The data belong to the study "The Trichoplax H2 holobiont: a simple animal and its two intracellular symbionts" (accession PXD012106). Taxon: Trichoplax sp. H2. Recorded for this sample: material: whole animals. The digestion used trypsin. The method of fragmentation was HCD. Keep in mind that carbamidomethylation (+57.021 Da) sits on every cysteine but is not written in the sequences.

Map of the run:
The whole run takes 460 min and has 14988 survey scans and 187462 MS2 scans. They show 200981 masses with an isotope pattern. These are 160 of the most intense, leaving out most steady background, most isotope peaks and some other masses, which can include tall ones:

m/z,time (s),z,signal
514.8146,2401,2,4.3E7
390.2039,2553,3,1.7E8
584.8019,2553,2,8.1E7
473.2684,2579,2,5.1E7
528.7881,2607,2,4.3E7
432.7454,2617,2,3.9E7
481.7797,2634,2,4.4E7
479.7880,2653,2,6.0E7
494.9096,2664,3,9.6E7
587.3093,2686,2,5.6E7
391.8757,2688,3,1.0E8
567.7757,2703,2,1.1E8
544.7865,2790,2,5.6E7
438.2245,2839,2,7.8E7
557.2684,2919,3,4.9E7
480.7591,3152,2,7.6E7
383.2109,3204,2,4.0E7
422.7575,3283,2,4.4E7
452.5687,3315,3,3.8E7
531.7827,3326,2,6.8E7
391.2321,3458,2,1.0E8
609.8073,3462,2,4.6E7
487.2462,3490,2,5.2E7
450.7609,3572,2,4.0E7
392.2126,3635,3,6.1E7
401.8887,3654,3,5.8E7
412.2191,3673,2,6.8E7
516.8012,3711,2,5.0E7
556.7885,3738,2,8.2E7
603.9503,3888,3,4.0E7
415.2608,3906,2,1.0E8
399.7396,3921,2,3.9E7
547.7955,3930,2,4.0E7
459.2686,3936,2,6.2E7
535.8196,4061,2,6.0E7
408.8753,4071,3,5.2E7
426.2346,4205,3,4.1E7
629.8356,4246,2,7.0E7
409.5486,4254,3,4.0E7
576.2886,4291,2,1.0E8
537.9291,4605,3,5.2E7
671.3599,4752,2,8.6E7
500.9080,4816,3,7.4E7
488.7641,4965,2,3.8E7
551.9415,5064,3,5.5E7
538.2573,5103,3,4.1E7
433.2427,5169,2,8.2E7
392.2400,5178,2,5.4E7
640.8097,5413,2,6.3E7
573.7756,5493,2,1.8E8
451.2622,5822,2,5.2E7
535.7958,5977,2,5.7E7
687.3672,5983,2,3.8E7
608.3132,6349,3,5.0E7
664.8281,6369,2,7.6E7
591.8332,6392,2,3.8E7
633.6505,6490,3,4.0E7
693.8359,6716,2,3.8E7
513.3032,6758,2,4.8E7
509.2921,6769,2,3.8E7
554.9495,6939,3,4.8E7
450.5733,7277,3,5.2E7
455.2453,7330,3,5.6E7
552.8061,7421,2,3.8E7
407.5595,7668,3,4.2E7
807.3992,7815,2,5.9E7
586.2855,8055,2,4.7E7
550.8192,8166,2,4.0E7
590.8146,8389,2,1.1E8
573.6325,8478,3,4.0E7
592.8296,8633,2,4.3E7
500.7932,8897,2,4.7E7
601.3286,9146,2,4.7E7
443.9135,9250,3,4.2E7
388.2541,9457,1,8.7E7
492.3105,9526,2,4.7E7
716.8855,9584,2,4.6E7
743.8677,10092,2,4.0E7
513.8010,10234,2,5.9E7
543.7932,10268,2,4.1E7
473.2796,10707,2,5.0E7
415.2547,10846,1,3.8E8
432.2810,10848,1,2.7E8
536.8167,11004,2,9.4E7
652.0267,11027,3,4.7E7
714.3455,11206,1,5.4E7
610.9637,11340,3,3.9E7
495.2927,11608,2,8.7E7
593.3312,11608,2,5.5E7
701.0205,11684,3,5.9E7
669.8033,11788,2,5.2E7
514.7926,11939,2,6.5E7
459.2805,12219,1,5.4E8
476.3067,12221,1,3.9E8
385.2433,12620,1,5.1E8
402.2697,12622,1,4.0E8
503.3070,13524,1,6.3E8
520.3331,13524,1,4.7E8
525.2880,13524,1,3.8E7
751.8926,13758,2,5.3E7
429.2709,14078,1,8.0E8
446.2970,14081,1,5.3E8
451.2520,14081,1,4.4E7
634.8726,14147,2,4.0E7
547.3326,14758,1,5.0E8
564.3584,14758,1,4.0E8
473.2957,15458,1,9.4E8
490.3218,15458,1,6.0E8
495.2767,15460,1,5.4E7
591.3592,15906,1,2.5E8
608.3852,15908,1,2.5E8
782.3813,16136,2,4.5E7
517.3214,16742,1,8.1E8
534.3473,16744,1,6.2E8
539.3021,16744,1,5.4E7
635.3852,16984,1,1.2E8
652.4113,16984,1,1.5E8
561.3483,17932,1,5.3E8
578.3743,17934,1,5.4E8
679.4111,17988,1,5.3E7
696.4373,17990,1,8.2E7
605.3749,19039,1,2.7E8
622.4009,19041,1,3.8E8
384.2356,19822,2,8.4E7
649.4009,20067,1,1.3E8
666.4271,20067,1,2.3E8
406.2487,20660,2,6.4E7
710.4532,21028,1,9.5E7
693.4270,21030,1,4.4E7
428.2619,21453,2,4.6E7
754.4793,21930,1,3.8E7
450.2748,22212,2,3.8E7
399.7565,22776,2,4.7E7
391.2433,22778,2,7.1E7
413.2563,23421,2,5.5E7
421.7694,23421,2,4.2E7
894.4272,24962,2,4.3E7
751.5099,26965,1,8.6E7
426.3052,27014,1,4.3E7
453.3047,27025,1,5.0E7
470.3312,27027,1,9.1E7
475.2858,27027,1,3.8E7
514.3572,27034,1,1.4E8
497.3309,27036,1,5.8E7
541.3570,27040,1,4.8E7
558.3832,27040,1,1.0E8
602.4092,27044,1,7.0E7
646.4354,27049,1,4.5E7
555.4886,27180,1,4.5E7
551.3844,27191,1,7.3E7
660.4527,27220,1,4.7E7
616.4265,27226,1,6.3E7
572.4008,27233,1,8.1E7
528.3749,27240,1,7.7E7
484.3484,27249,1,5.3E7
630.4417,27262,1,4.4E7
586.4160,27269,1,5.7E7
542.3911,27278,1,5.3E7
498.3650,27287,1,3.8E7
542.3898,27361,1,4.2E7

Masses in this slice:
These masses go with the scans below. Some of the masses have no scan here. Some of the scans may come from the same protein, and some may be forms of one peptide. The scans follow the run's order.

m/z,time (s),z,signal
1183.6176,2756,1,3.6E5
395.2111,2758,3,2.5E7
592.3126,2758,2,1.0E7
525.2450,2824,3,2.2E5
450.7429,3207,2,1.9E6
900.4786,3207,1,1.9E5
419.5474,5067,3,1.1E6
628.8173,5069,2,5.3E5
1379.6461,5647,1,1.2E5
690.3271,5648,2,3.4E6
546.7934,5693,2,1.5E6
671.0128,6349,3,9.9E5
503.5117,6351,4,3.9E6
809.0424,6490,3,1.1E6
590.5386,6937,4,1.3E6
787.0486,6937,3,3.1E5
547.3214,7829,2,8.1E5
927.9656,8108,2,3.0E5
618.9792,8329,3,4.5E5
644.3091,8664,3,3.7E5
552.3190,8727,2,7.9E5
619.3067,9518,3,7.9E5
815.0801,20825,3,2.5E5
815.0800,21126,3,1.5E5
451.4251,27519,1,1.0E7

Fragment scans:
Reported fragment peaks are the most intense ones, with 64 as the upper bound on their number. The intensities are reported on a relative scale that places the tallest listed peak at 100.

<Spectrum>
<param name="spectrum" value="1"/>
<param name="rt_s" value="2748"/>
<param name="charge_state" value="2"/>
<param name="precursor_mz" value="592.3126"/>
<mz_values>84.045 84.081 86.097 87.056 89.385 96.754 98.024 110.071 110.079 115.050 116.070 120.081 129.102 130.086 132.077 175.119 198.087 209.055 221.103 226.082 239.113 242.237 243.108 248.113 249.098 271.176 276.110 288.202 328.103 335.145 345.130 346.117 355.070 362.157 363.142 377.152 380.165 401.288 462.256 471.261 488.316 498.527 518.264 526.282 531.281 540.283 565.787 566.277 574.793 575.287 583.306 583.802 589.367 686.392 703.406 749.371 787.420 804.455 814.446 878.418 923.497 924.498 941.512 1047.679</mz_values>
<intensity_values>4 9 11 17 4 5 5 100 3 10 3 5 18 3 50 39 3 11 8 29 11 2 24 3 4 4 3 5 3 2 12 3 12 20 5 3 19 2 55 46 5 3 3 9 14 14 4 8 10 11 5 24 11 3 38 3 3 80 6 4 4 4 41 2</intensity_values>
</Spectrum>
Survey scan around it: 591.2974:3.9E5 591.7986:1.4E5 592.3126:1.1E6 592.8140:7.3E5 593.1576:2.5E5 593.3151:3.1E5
Candidate peptides:
  NQHTNTSLIR (firm, 99%)
Protein: Large ribosomal subunit protein eL33 (TRIADDRAFT_35944, B3RTX8, Trichoplax adhaerens)
Annotated peaks:
mz,ion
175.119,y1
288.202,y2
401.288,y3
488.316,y4
589.367,y5
703.406,y6
804.455,y7
941.512,y8
471.261,y8++
243.108,b2
380.165,b3
271.176,y2-NH3
787.420,y7-NH3
923.497,y8-H2O
462.256,y8-H2O++
526.282,y9-H2O++
226.082,b2-NH3
362.157,b3-H2O
363.142,b3-NH3
878.418,b8-H2O
87.056,a1
583.306,precursor-H2O++
583.802,precursor-NH3++
221.103,HT-H2O internal
239.113,HT internal
84.045,imm. Q-NH3
86.097,imm. L/I
110.071,imm. H
924.498,y8-H2O isotope

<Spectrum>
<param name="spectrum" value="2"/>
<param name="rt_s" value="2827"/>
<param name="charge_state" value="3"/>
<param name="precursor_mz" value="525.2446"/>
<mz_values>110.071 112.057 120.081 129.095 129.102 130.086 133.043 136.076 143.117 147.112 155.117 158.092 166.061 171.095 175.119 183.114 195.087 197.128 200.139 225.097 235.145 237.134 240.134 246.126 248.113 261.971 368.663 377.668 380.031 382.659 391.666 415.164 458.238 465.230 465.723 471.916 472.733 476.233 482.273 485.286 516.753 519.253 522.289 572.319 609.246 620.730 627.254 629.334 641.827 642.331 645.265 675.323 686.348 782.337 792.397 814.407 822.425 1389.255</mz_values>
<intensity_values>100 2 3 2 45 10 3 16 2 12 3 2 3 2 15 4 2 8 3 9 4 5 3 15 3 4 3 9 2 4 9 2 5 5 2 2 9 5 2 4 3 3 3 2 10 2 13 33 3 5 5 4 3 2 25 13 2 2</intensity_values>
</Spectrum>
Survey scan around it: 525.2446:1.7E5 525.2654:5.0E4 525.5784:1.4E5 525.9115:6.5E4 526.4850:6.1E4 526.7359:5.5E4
Candidate peptides:
  HSSMTTHYGSPVNR (firm, 99%)
Protein: P-type domain-containing protein (TRIADDRAFT_56706, B3RWC9, Trichoplax adhaerens)
Annotated peaks:
mz,ion
175.119,y1
485.286,y4
572.319,y5
629.334,y6
792.397,y7
465.230,y8++
675.323,y12++
225.097,b2
645.265,b6
782.337,b7
391.666,b7++
158.092,y1-NH3
627.254,b6-H2O
382.659,b7-H2O++
197.128,PV internal
110.071,imm. H
136.076,imm. Y

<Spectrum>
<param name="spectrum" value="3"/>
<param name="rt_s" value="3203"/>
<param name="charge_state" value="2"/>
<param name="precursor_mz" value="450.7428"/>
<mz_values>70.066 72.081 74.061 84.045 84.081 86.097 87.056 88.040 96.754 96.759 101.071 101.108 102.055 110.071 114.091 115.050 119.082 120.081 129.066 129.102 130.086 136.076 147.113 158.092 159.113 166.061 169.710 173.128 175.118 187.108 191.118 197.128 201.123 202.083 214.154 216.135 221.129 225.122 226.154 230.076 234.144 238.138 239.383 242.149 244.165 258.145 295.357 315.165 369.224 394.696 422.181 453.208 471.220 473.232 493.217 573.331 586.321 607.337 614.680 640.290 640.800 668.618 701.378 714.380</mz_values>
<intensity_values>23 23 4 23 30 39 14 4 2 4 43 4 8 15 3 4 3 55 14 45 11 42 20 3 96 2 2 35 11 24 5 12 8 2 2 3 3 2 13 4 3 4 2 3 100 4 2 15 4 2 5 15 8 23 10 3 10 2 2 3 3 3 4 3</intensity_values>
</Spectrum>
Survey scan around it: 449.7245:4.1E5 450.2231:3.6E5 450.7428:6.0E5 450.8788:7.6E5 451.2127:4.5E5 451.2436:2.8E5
Candidate peptides:
  SVQIGGDPK (firm, 99%)
Protein: Uncharacterized protein (TRIADDRAFT_57716, B3S079, Trichoplax adhaerens)
Annotated peaks:
mz,ion
147.113,y1
244.165,y2
473.232,y5
586.321,y6
714.380,y7
187.108,b2
315.165,b3
129.102,y1-H2O
130.086,y1-NH3
226.154,y2-H2O
640.290,b7-NH3
159.113,a2
87.056,GG-CO internal
115.050,GG internal
214.154,QI-CO internal
230.076,GGD internal
242.149,QI internal
70.066,imm. P
72.081,imm. V
84.045,imm. Q-NH3
84.081,imm. K-NH3
86.097,imm. L/I
88.040,imm. D
101.071,imm. Q
101.108,imm. K

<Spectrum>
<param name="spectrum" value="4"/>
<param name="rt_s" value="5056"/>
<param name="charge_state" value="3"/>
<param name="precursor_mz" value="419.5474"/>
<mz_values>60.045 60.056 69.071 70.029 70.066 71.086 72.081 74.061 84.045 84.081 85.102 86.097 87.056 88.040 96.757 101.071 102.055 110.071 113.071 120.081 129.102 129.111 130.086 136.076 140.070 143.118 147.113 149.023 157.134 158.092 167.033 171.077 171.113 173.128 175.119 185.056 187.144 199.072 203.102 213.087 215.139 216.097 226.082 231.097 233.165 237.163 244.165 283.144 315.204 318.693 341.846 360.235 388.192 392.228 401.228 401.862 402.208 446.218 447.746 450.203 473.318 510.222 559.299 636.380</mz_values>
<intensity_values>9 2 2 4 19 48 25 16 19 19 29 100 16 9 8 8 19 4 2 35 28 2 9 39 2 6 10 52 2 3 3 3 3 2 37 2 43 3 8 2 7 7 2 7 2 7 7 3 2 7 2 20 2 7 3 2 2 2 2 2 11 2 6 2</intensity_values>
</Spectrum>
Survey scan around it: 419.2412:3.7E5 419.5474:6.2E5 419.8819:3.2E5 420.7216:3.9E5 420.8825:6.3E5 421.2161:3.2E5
Candidate peptides:
  NETEFYLGKR (good, 95%)
Protein: Large ribosomal subunit protein eL33 (TRIADDRAFT_35944, B3RTX8, Trichoplax adhaerens)
Annotated peaks:
mz,ion
175.119,y1
360.235,y3
473.318,y4
237.163,y4++
636.380,y5
318.693,y5++
392.228,y6++
158.092,y1-NH3
447.746,y7-H2O++
226.082,b2-H2O
87.056,a1
216.097,a2
74.061,imm. T
84.045,imm. E-H2O
84.081,imm. K-NH3
86.097,imm. L/I
102.055,imm. E
120.081,imm. F
136.076,imm. Y

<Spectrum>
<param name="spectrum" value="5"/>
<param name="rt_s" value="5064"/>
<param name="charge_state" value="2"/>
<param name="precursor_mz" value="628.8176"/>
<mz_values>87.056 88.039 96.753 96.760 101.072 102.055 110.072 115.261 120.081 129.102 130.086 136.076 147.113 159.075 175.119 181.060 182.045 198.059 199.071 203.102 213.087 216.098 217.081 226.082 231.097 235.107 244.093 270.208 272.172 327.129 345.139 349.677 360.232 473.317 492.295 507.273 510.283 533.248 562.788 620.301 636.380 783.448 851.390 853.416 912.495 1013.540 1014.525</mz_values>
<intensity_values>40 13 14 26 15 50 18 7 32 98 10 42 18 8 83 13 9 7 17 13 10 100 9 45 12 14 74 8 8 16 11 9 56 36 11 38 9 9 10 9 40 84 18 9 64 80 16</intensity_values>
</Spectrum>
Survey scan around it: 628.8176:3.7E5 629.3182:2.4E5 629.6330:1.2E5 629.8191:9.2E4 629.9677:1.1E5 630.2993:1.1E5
The same neutral mass as scan 4, at another charge and at about the same time. The peaks in common include that scan's y1, y3, y4 and y5.
Candidate peptides:
  NETEFYLGKR (firm, 99%)
Protein: Large ribosomal subunit protein eL33 (TRIADDRAFT_35944, B3RTX8, Trichoplax adhaerens)
Annotated peaks:
mz,ion
175.119,y1
360.232,y3
473.317,y4
636.380,y5
783.448,y6
912.495,y7
1013.540,y8
507.273,y8++
244.093,b2
345.139,b3
562.788,y9-H2O++
226.082,b2-H2O
327.129,b3-H2O
533.248,b9-NH3++
87.056,a1
216.098,a2
620.301,precursor-NH3++
203.102,ET-CO internal
213.087,ET-H2O internal
231.097,ET internal
102.055,imm. E
120.081,imm. F
136.076,imm. Y

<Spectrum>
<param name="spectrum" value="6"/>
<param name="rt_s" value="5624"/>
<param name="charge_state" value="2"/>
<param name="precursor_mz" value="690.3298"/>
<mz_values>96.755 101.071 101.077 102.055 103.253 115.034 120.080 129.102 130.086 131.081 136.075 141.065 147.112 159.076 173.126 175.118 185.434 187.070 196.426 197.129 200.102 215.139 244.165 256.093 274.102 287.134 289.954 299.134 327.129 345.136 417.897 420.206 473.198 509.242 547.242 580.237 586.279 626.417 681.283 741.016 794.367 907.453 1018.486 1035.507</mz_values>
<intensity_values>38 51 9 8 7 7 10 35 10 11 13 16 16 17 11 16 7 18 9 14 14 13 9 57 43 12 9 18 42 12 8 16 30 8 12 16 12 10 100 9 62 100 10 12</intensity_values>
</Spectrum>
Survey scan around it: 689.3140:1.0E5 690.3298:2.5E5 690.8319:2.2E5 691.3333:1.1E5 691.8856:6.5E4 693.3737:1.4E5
Candidate peptides:
  ADSAQLITCSADK (firm, 99%)
Protein: Uncharacterized protein (TRIADDRAFT_57716, B3S079, Trichoplax adhaerens)
Annotated peaks:
mz,ion
147.112,y1
420.206,y4
580.237,y5
681.283,y6
794.367,y7
907.453,y8
1035.507,y9
187.070,b2
274.102,b3
345.136,b4
473.198,b5
586.279,b6
129.102,y1-H2O
130.086,y1-NH3
1018.486,y9-NH3
256.093,b3-H2O
327.129,b4-H2O
159.076,a2
197.129,IT-H2O internal
200.102,AQ internal
215.139,IT internal
287.134,SAQ internal
101.071,imm. Q

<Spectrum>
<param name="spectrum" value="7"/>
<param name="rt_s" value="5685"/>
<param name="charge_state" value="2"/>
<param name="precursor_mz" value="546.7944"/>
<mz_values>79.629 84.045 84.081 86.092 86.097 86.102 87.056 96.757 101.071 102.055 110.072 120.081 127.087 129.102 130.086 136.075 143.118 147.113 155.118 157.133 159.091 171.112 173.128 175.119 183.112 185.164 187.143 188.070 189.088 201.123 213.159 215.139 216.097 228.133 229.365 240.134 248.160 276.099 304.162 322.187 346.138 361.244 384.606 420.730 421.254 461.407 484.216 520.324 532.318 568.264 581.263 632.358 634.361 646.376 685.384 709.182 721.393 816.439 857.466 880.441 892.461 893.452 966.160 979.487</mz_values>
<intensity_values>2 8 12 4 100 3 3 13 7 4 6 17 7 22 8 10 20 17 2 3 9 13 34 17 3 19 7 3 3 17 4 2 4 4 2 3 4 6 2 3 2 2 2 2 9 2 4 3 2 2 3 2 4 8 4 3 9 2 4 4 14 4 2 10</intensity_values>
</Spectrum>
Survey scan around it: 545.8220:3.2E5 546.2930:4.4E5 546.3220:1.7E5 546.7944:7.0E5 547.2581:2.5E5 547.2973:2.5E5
Candidate peptides:
  LSGNSNVVFR (firm, 99%)
Protein: Retinol dehydrogenase 13 (TRIADDRAFT_19476, B3RKN3, Trichoplax adhaerens)
Annotated peaks:
mz,ion
175.119,y1
322.187,y2
421.254,y3
520.324,y4
634.361,y5
721.393,y6
892.461,y8
979.487,y9
201.123,b2
183.112,b2-H2O
240.134,b3-H2O
173.128,a2
86.097,imm. L/I
87.056,imm. N
120.081,imm. F

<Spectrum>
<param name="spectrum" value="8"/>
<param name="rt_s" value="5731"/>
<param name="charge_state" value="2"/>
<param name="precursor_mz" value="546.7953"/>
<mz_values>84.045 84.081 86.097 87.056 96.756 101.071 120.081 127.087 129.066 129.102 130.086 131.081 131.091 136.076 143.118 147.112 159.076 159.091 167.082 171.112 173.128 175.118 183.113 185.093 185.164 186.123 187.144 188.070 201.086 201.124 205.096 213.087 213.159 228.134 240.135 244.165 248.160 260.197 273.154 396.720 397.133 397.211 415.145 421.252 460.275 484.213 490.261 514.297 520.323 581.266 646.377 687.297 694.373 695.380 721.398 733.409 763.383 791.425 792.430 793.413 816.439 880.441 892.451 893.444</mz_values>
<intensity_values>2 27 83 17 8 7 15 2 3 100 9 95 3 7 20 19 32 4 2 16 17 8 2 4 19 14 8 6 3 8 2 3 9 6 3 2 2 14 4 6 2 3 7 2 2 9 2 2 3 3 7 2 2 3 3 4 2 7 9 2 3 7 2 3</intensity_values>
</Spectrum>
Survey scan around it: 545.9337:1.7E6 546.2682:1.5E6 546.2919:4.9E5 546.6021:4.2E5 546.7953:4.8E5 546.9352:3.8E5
Same precursor as scan 7. Shared peaks include that scan's b2, y1, y3, y4, y6 and y8.
Candidate peptides:
  LSGNSNVVFR (good, 85%)
Protein: Retinol dehydrogenase 13 (TRIADDRAFT_19476, B3RKN3, Trichoplax adhaerens)
Annotated peaks:
mz,ion
175.118,y1
421.252,y3
520.323,y4
721.398,y6
892.451,y8
201.124,b2
183.113,b2-H2O
240.135,b3-H2O
173.128,a2
86.097,imm. L/I
87.056,imm. N
120.081,imm. F

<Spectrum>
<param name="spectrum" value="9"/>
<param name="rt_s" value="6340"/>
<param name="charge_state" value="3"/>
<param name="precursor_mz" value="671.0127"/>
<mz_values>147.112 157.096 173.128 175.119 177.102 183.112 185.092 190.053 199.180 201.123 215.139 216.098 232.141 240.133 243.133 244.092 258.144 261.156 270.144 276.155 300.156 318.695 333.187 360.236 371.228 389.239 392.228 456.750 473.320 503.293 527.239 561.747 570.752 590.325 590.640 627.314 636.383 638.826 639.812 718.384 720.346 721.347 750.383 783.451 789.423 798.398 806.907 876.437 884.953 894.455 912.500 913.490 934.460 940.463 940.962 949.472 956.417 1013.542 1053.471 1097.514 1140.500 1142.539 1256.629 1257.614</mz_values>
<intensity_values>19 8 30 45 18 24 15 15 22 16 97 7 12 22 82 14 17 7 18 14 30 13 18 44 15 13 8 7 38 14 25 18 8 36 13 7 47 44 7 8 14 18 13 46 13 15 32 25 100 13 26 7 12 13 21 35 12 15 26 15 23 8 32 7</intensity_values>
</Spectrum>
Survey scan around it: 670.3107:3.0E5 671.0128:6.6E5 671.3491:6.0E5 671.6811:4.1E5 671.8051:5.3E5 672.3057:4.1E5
Compared with scan 5, the neutral mass is about 754.40 Da heavier. The peaks in common include scan 5's y1, y3, y4, y5, y6, y7 and y8.
Candidate peptides:
  IEGVNNKNETEFYLGKR (firm, 99%)
Protein: Large ribosomal subunit protein eL33 (TRIADDRAFT_35944, B3RTX8, Trichoplax adhaerens)
Annotated peaks:
mz,ion
175.119,y1
360.236,y3
473.320,y4
636.383,y5
318.695,y5++
783.451,y6
392.228,y6++
912.500,y7
456.750,y7++
1013.542,y8
1256.629,y10
806.907,y13++
884.953,y15++
949.472,y16++
243.133,b2
300.156,b3
627.314,b6
798.398,y13-NH3++
876.437,y15-NH3++
940.463,y16-H2O++
940.962,y16-NH3++
215.139,a2
157.096,GV internal
216.098,NE-CO internal
244.092,NE internal
Likely interfering peptide: GFSDM[Oxidation]AQSAVTGR [z=2] - y2 232.141, y3 333.187, y5 503.293, y6 590.325, y7 718.384, y8 789.423

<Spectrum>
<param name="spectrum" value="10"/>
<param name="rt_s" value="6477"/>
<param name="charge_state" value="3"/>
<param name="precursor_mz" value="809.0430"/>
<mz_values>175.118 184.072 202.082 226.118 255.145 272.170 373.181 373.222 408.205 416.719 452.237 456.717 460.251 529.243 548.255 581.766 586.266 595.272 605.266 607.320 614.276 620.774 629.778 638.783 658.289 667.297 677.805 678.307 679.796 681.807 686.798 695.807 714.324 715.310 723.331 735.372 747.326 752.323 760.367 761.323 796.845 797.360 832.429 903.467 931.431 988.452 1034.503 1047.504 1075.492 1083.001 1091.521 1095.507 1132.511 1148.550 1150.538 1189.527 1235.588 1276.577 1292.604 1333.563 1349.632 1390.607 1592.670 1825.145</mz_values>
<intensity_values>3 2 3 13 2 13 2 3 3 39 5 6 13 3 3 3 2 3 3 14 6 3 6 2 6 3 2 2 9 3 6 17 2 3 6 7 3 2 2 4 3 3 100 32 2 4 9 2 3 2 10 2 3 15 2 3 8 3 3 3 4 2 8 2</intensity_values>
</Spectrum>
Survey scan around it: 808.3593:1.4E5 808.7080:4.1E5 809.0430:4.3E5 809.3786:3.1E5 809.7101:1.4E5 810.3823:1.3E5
Candidate peptides: unassigned

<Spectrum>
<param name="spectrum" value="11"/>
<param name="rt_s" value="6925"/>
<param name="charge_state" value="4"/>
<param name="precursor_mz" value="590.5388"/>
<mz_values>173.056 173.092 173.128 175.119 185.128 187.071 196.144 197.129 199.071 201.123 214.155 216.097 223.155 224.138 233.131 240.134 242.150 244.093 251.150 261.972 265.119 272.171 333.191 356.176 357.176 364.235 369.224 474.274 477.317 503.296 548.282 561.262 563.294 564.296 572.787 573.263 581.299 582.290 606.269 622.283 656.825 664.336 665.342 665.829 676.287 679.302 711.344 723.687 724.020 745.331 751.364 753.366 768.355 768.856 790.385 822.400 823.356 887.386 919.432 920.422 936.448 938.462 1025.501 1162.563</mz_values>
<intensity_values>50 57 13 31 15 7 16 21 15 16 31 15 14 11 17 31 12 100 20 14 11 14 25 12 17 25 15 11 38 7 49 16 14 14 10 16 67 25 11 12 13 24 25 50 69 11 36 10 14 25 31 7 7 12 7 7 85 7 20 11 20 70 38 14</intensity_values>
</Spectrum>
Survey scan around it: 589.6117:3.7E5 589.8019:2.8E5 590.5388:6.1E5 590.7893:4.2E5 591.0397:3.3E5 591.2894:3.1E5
Candidate peptides:
  TAEKEGELGNPAHSGGIYGSAWK (firm, 99%)
Protein: Uncharacterized protein (TRIADDRAFT_57716, B3S079, Trichoplax adhaerens)
Annotated peaks:
mz,ion
333.191,y2
548.282,y5
711.344,y6
356.176,y6++
1025.501,y10
1162.563,y11
665.829,y13++
751.364,y15++
753.366,y22+++
173.092,b2
745.331,b7
768.355,b16++
656.825,y13-H2O++
216.097,GSA internal
357.176,GELG internal
768.856,b16++ isotope

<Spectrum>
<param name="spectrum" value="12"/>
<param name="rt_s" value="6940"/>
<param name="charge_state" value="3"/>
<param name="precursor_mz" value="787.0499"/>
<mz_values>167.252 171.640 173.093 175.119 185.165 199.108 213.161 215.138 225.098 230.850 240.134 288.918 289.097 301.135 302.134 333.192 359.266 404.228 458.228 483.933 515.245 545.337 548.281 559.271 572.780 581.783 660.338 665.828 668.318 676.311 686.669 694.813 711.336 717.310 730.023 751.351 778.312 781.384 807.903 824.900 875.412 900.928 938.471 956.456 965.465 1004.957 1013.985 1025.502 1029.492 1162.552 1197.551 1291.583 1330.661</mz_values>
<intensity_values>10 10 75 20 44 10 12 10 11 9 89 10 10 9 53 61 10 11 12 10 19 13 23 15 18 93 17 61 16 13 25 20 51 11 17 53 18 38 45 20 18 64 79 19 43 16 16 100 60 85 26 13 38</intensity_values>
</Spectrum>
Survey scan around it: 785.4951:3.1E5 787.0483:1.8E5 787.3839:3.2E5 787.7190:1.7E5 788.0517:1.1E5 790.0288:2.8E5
Same neutral mass as scan 11, in a different charge state and at about the same time. The peaks in common include scan 11's b2, y2, y5, y6, y10, y11, y13++ and y15++.
Candidate peptides:
  TAEKEGELGNPAHSGGIYGSAWK (firm, 99%)
Protein: Uncharacterized protein (TRIADDRAFT_57716, B3S079, Trichoplax adhaerens)
Annotated peaks:
mz,ion
333.192,y2
404.228,y3
548.281,y5
711.336,y6
938.471,y9
1025.502,y10
1162.552,y11
581.783,y11++
1330.661,y13
665.828,y13++
751.351,y15++
807.903,y16++
900.928,y18++
965.465,y19++
686.669,y20+++
173.093,b2
302.134,b3
559.271,b5
458.228,b9++
1029.492,b10
515.245,b10++
1197.551,b12
824.900,b17++
1013.985,b21++
572.780,y11-H2O++
956.456,y19-H2O++
1004.957,b21-H2O++
781.384,precursor-NH3+++
225.098,HS internal

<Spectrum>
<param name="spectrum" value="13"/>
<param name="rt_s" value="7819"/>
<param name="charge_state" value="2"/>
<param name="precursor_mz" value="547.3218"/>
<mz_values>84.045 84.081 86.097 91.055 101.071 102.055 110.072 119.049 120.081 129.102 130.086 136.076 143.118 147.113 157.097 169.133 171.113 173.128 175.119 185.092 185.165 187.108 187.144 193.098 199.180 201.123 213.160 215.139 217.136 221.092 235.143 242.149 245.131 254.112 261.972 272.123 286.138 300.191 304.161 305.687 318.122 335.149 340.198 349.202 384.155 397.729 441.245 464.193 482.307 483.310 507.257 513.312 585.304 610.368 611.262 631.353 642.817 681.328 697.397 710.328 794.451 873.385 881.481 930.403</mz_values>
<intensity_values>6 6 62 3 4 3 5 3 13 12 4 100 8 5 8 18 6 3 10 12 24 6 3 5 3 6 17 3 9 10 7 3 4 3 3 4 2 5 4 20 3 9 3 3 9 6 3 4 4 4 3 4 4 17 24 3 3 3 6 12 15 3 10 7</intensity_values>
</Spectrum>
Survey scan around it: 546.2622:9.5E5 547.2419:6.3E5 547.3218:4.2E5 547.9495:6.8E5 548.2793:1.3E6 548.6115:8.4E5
Candidate peptides:
  VLSPSPGALPR (firm, 99%)
Protein: Protein CLP1 homolog (TRIADDRAFT_54844, B3RT55, Trichoplax adhaerens)
Annotated peaks:
mz,ion
175.119,y1
513.312,y5
610.368,y6
305.687,y6++
697.397,y7
349.202,y7++
794.451,y8
397.729,y8++
881.481,y9
441.245,y9++
213.160,b2
300.191,b3
340.198,y7-H2O++
185.165,a2
242.149,GAL internal
254.112,SPS-H2O internal
272.123,SPS internal
86.097,imm. L/I
Likely interfering peptide: YGYVFECR [z=2] - b2 221.092, y2 335.149, b3 384.155, y3 464.193, y4 611.262, y5 710.328

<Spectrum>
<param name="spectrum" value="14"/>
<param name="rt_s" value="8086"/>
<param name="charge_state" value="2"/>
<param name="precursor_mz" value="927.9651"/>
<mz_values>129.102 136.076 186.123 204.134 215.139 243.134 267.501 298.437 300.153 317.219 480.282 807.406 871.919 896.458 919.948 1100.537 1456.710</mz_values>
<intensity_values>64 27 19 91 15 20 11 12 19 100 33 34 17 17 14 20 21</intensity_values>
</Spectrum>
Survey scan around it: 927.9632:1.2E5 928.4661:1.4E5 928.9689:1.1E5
Compared with scan 9, the neutral mass is about 156.10 Da lighter. Shared peaks include scan 9's b2 and b3. Moved by the same mass: scan 9's y3 to 204.134 (y2 here), y4 to 317.219 (y3 here), y5 to 480.282 (y4 here), y10 to 1100.537 (y9 here).
Candidate peptides:
  IEGVNNKNETEFYLGK (good, 90%)
Protein: Large ribosomal subunit protein eL33 (TRIADDRAFT_35944, B3RTX8, Trichoplax adhaerens)
Annotated peaks:
mz,ion
204.134,y2
317.219,y3
480.282,y4
1100.537,y9
1456.710,y12
243.134,b2
300.153,b3
129.102,y1-H2O
186.123,y2-H2O
215.139,a2
136.076,imm. Y

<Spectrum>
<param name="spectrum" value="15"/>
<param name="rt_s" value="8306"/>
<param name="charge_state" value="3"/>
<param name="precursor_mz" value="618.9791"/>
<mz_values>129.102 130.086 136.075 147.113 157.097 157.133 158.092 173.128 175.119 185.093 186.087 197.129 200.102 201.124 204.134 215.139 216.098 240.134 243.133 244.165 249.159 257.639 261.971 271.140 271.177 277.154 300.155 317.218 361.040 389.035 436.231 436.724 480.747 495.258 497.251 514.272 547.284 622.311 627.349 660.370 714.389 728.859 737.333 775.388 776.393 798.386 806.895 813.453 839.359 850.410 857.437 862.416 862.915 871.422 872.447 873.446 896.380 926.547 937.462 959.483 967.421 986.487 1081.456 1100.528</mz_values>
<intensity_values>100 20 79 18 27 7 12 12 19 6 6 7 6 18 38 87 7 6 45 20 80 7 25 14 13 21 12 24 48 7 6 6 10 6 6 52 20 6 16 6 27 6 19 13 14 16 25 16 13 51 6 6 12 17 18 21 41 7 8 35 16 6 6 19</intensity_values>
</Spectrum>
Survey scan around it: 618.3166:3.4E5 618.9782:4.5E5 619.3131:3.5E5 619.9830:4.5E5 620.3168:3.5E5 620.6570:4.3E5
Same neutral mass as scan 14, in a different charge state, but 4 min later. Shared peaks include scan 14's b2, b3, y2, y3 and y9.
Candidate peptides:
  IEGVNNKNETEFYLGK (firm, 99%)
Protein: Large ribosomal subunit protein eL33 (TRIADDRAFT_35944, B3RTX8, Trichoplax adhaerens)
Annotated peaks:
mz,ion
147.113,y1
204.134,y2
317.218,y3
627.349,y5
857.437,y7
986.487,y8
1100.528,y9
728.859,y12++
806.895,y14++
871.422,y15++
243.133,b2
300.155,b3
129.102,y1-H2O
130.086,y1-NH3
798.386,y14-NH3++
862.416,y15-H2O++
862.915,y15-NH3++
495.258,b5-H2O
215.139,a2
271.140,GVN internal
136.075,imm. Y

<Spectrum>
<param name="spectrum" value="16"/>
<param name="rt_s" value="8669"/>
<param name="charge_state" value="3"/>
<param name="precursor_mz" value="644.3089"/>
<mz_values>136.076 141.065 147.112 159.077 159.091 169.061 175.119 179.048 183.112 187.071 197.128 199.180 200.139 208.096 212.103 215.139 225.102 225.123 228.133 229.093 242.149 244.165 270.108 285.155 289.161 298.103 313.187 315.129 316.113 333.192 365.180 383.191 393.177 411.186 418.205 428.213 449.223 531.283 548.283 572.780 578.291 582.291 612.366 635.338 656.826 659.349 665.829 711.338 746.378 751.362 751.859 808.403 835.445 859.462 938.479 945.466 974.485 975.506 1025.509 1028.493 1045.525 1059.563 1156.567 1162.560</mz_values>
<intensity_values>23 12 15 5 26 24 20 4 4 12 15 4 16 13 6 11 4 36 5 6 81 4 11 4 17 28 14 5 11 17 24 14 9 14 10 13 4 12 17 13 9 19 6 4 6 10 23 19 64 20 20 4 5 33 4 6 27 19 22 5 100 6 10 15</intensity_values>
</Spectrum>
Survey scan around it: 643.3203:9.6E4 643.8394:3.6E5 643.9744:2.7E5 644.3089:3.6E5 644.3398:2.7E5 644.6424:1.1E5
Candidate peptides:
  EGELGNPAHSGGIYGSAWK with an M+1 precursor (firm, 98%)
Protein: Uncharacterized protein (TRIADDRAFT_57716, B3S079, Trichoplax adhaerens)
Annotated peaks:
mz,ion
147.112,y1
333.192,y2
548.283,y5
711.338,y6
938.479,y9
1025.509,y10
1162.560,y11
665.829,y13++
751.362,y15++
187.071,b2
316.113,b3
572.780,y11-H2O++
656.826,y13-H2O++
169.061,b2-H2O
298.103,b3-H2O
411.186,b4-H2O
159.077,a2
228.133,GGI internal
285.155,LGN internal
136.076,imm. Y
159.091,imm. W
751.859,y15++ isotope

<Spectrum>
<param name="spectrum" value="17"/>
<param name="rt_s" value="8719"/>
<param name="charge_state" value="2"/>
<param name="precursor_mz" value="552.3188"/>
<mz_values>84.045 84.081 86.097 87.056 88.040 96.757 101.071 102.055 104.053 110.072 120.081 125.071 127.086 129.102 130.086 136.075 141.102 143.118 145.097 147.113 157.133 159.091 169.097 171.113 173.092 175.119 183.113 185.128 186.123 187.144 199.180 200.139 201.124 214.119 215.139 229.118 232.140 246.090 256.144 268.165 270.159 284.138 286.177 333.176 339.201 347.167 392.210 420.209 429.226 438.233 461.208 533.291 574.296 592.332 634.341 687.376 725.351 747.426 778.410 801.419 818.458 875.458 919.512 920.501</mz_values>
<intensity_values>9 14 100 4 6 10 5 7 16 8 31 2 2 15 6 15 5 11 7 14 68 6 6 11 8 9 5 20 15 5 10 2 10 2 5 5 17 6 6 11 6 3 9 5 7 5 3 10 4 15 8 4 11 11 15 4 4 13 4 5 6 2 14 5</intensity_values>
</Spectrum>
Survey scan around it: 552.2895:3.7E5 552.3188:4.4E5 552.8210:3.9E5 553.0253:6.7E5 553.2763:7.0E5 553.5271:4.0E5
Candidate peptides:
  AITAITLSADK (firm, 99%)
Protein: Uncharacterized protein (TRIADDRAFT_57716, B3S079, Trichoplax adhaerens)
Annotated peaks:
mz,ion
147.113,y1
333.176,y3
420.209,y4
533.291,y5
634.341,y6
747.426,y7
818.458,y8
919.512,y9
185.128,b2
286.177,b3
129.102,y1-H2O
130.086,y1-NH3
268.165,b3-H2O
339.201,b4-H2O
157.133,a2
145.097,TA-CO internal
173.092,TA internal
183.113,LS-H2O internal
187.144,IT-CO internal
201.124,LS internal
215.139,IT internal
84.081,imm. K-NH3
86.097,imm. L/I
88.040,imm. D
Likely interfering peptide: IDPWTVSASK [z=2] - b2 229.118, y4 392.210, y6 592.332, y7 778.410, y8 875.458

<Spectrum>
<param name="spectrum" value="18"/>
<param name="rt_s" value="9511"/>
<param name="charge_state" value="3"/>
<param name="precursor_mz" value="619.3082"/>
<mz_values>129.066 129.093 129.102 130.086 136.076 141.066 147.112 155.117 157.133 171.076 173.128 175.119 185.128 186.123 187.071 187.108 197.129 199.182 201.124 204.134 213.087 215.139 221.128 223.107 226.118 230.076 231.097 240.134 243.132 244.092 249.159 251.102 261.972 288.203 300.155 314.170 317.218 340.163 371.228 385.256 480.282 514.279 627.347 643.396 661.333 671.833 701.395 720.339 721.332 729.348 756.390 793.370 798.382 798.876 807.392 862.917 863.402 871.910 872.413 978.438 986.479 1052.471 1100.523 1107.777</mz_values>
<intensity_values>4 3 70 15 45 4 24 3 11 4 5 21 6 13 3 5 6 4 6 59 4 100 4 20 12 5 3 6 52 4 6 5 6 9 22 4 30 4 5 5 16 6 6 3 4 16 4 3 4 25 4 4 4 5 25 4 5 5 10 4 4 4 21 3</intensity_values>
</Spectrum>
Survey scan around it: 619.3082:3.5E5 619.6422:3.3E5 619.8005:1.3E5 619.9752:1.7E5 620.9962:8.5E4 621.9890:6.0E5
Relative to scan 14, the neutral mass is about 0.99 Da heavier. Recurring here: that scan's b2, b3, y2, y3 and y4.
Candidate peptides:
  IEGVN[Deamidated]NKNETEFYLGK (good, 90%)
  IEGVNN[Deamidated]KNETEFYLGK (speculative, 5%)
Protein: Large ribosomal subunit protein eL33 (TRIADDRAFT_35944, B3RTX8, Trichoplax adhaerens)
Annotated peaks, assuming the first:
mz,ion
147.112,y1
204.134,y2
317.218,y3
480.282,y4
627.347,y5
986.479,y8
671.833,y11++
729.348,y12++
807.392,y14++
871.910,y15++
243.132,b2
300.155,b3
756.390,b7
1100.523,b10
129.102,y1-H2O
130.086,y1-NH3
186.123,y2-H2O
187.108,y2-NH3
720.339,y12-H2O++
798.382,y14-H2O++
798.876,y14-NH3++
862.917,y15-H2O++
863.402,y15-NH3++
215.139,a2
187.071,EG internal
213.087,ET-H2O internal
230.076,N[Deamidated]N internal
231.097,ET internal
244.092,NE internal
136.076,imm. Y

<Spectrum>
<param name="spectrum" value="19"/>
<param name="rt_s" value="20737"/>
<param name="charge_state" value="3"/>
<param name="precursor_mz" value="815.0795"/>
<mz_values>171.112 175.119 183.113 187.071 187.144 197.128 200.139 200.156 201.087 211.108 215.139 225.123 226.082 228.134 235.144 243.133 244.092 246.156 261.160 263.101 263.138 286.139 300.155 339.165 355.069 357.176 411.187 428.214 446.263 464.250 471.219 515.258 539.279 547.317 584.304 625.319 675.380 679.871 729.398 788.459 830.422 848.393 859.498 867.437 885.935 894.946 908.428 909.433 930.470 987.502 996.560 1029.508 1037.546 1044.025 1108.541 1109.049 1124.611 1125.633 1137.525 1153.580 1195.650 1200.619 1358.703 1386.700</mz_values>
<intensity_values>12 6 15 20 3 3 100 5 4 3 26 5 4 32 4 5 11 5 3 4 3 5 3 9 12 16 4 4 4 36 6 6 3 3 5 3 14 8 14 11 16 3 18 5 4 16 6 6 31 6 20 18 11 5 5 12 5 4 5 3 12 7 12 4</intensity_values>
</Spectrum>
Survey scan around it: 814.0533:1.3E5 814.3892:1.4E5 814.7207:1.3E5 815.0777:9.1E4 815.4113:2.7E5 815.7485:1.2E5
Candidate peptides:
  NIENLAESDVYAQHALQTTVAR (firm, 99%)
Protein: Uncharacterized protein (TRIADDRAFT_57716, B3S079, Trichoplax adhaerens)
Annotated peaks:
mz,ion
175.119,y1
246.156,y2
547.317,y5
675.380,y6
788.459,y7
859.498,y8
996.560,y9
1124.611,y10
1195.650,y11
1358.703,y12
679.871,y12++
729.398,y13++
830.422,y15++
894.946,y16++
930.470,y17++
1044.025,y19++
1108.541,y20++
228.134,b2
357.176,b3
471.219,b4
584.304,b5
885.935,y16-H2O++
211.108,b2-NH3
339.165,b3-H2O
200.139,a2
171.112,VA internal
201.087,AE internal
215.139,IE-CO internal
225.123,IE-H2O internal
226.082,EN-H2O internal
235.144,VY-CO internal
243.133,IE internal
244.092,EN internal
263.138,VY internal
428.214,ENLA internal
1109.049,y20++ isotope

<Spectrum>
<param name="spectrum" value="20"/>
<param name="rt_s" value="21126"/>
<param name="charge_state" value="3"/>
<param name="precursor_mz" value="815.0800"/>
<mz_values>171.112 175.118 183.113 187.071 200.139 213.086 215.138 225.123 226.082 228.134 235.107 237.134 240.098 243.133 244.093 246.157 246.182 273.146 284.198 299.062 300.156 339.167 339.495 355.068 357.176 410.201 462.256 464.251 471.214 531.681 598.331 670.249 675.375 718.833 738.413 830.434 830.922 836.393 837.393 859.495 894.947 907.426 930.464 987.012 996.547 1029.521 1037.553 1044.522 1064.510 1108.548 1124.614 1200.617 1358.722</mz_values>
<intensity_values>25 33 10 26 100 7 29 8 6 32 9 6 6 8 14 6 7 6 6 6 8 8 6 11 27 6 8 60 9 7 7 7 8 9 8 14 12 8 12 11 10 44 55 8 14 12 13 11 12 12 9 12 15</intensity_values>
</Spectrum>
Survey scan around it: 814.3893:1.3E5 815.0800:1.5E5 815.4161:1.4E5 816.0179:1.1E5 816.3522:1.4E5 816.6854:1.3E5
The same precursor as scan 19, but 6 min later. Shared peaks include that scan's y8, y9, y10, y12, y15++, y16++, y17++ and y20++.
Candidate peptides:
  NIENLAESDVYAQHALQTTVAR (firm, 99%)
Protein: Uncharacterized protein (TRIADDRAFT_57716, B3S079, Trichoplax adhaerens)
Annotated peaks:
mz,ion
175.118,y1
246.157,y2
675.375,y6
859.495,y8
996.547,y9
1124.614,y10
598.331,y11++
1358.722,y12
830.434,y15++
894.947,y16++
930.464,y17++
987.012,y18++
1108.548,y20++
228.134,b2
357.176,b3
471.214,b4
339.167,b3-H2O
200.139,a2
171.112,VA internal
215.138,IE-CO internal
225.123,IE-H2O internal
226.082,EN-H2O internal
235.107,YA internal
243.133,IE internal
244.093,EN internal

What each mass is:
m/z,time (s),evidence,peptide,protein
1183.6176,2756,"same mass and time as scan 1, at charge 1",NQHTNTSLIR,Large ribosomal subunit protein eL33 (B3RTX8)
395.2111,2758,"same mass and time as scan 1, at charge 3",NQHTNTSLIR,Large ribosomal subunit protein eL33 (B3RTX8)
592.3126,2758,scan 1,NQHTNTSLIR,Large ribosomal subunit protein eL33 (B3RTX8)
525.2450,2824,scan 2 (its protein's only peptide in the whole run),HSSMTTHYGSPVNR,P-type domain-containing protein (B3RWC9) (rests on one peptide)
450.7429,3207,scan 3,SVQIGGDPK,Uncharacterized protein (B3S079)
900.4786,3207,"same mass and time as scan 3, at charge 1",SVQIGGDPK,Uncharacterized protein (B3S079)
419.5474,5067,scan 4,NETEFYLGKR,Large ribosomal subunit protein eL33 (B3RTX8)
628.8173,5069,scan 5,NETEFYLGKR,Large ribosomal subunit protein eL33 (B3RTX8)
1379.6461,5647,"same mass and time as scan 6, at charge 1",ADSAQLITCSADK,Uncharacterized protein (B3S079)
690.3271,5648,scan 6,ADSAQLITCSADK,Uncharacterized protein (B3S079)
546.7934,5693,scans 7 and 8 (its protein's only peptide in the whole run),LSGNSNVVFR,Retinol dehydrogenase 13 (B3RKN3) (rests on one peptide)
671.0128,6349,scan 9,IEGVNNKNETEFYLGKR,Large ribosomal subunit protein eL33 (B3RTX8)
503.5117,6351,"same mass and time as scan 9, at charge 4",IEGVNNKNETEFYLGKR,Large ribosomal subunit protein eL33 (B3RTX8)
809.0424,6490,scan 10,no label,-
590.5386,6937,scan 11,TAEKEGELGNPAHSGGIYGSAWK,Uncharacterized protein (B3S079)
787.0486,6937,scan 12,TAEKEGELGNPAHSGGIYGSAWK,Uncharacterized protein (B3S079)
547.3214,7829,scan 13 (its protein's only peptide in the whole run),VLSPSPGALPR,Protein CLP1 homolog (B3RT55) (rests on one peptide)
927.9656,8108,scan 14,IEGVNNKNETEFYLGK,Large ribosomal subunit protein eL33 (B3RTX8)
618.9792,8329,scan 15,IEGVNNKNETEFYLGK,Large ribosomal subunit protein eL33 (B3RTX8)
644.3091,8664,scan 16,EGELGNPAHSGGIYGSAWK with an M+1 precursor,Uncharacterized protein (B3S079)
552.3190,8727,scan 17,AITAITLSADK,Uncharacterized protein (B3S079)
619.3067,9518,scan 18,IEGVN[Deamidated]NKNETEFYLGK (site uncertain),Large ribosomal subunit protein eL33 (B3RTX8)
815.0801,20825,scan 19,NIENLAESDVYAQHALQTTVAR,Uncharacterized protein (B3S079)
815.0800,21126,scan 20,NIENLAESDVYAQHALQTTVAR,Uncharacterized protein (B3S079)
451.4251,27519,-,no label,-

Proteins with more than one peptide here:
- Scans 1, 4, 5, 9, 14, 15 and 18: 4 peptides of Large ribosomal subunit protein eL33 (TRIADDRAFT_35944, B3RTX8, Trichoplax adhaerens). These scans cover residues 22-48 of its 115 residues.
- Scans 3, 6, 11, 12, 16, 17, 19 and 20: 6 peptides of Uncharacterized protein (TRIADDRAFT_57716, B3S079, Trichoplax adhaerens). These scans cover residues 26-34, 50-71, 225-260 and 325-335 of its 353 residues.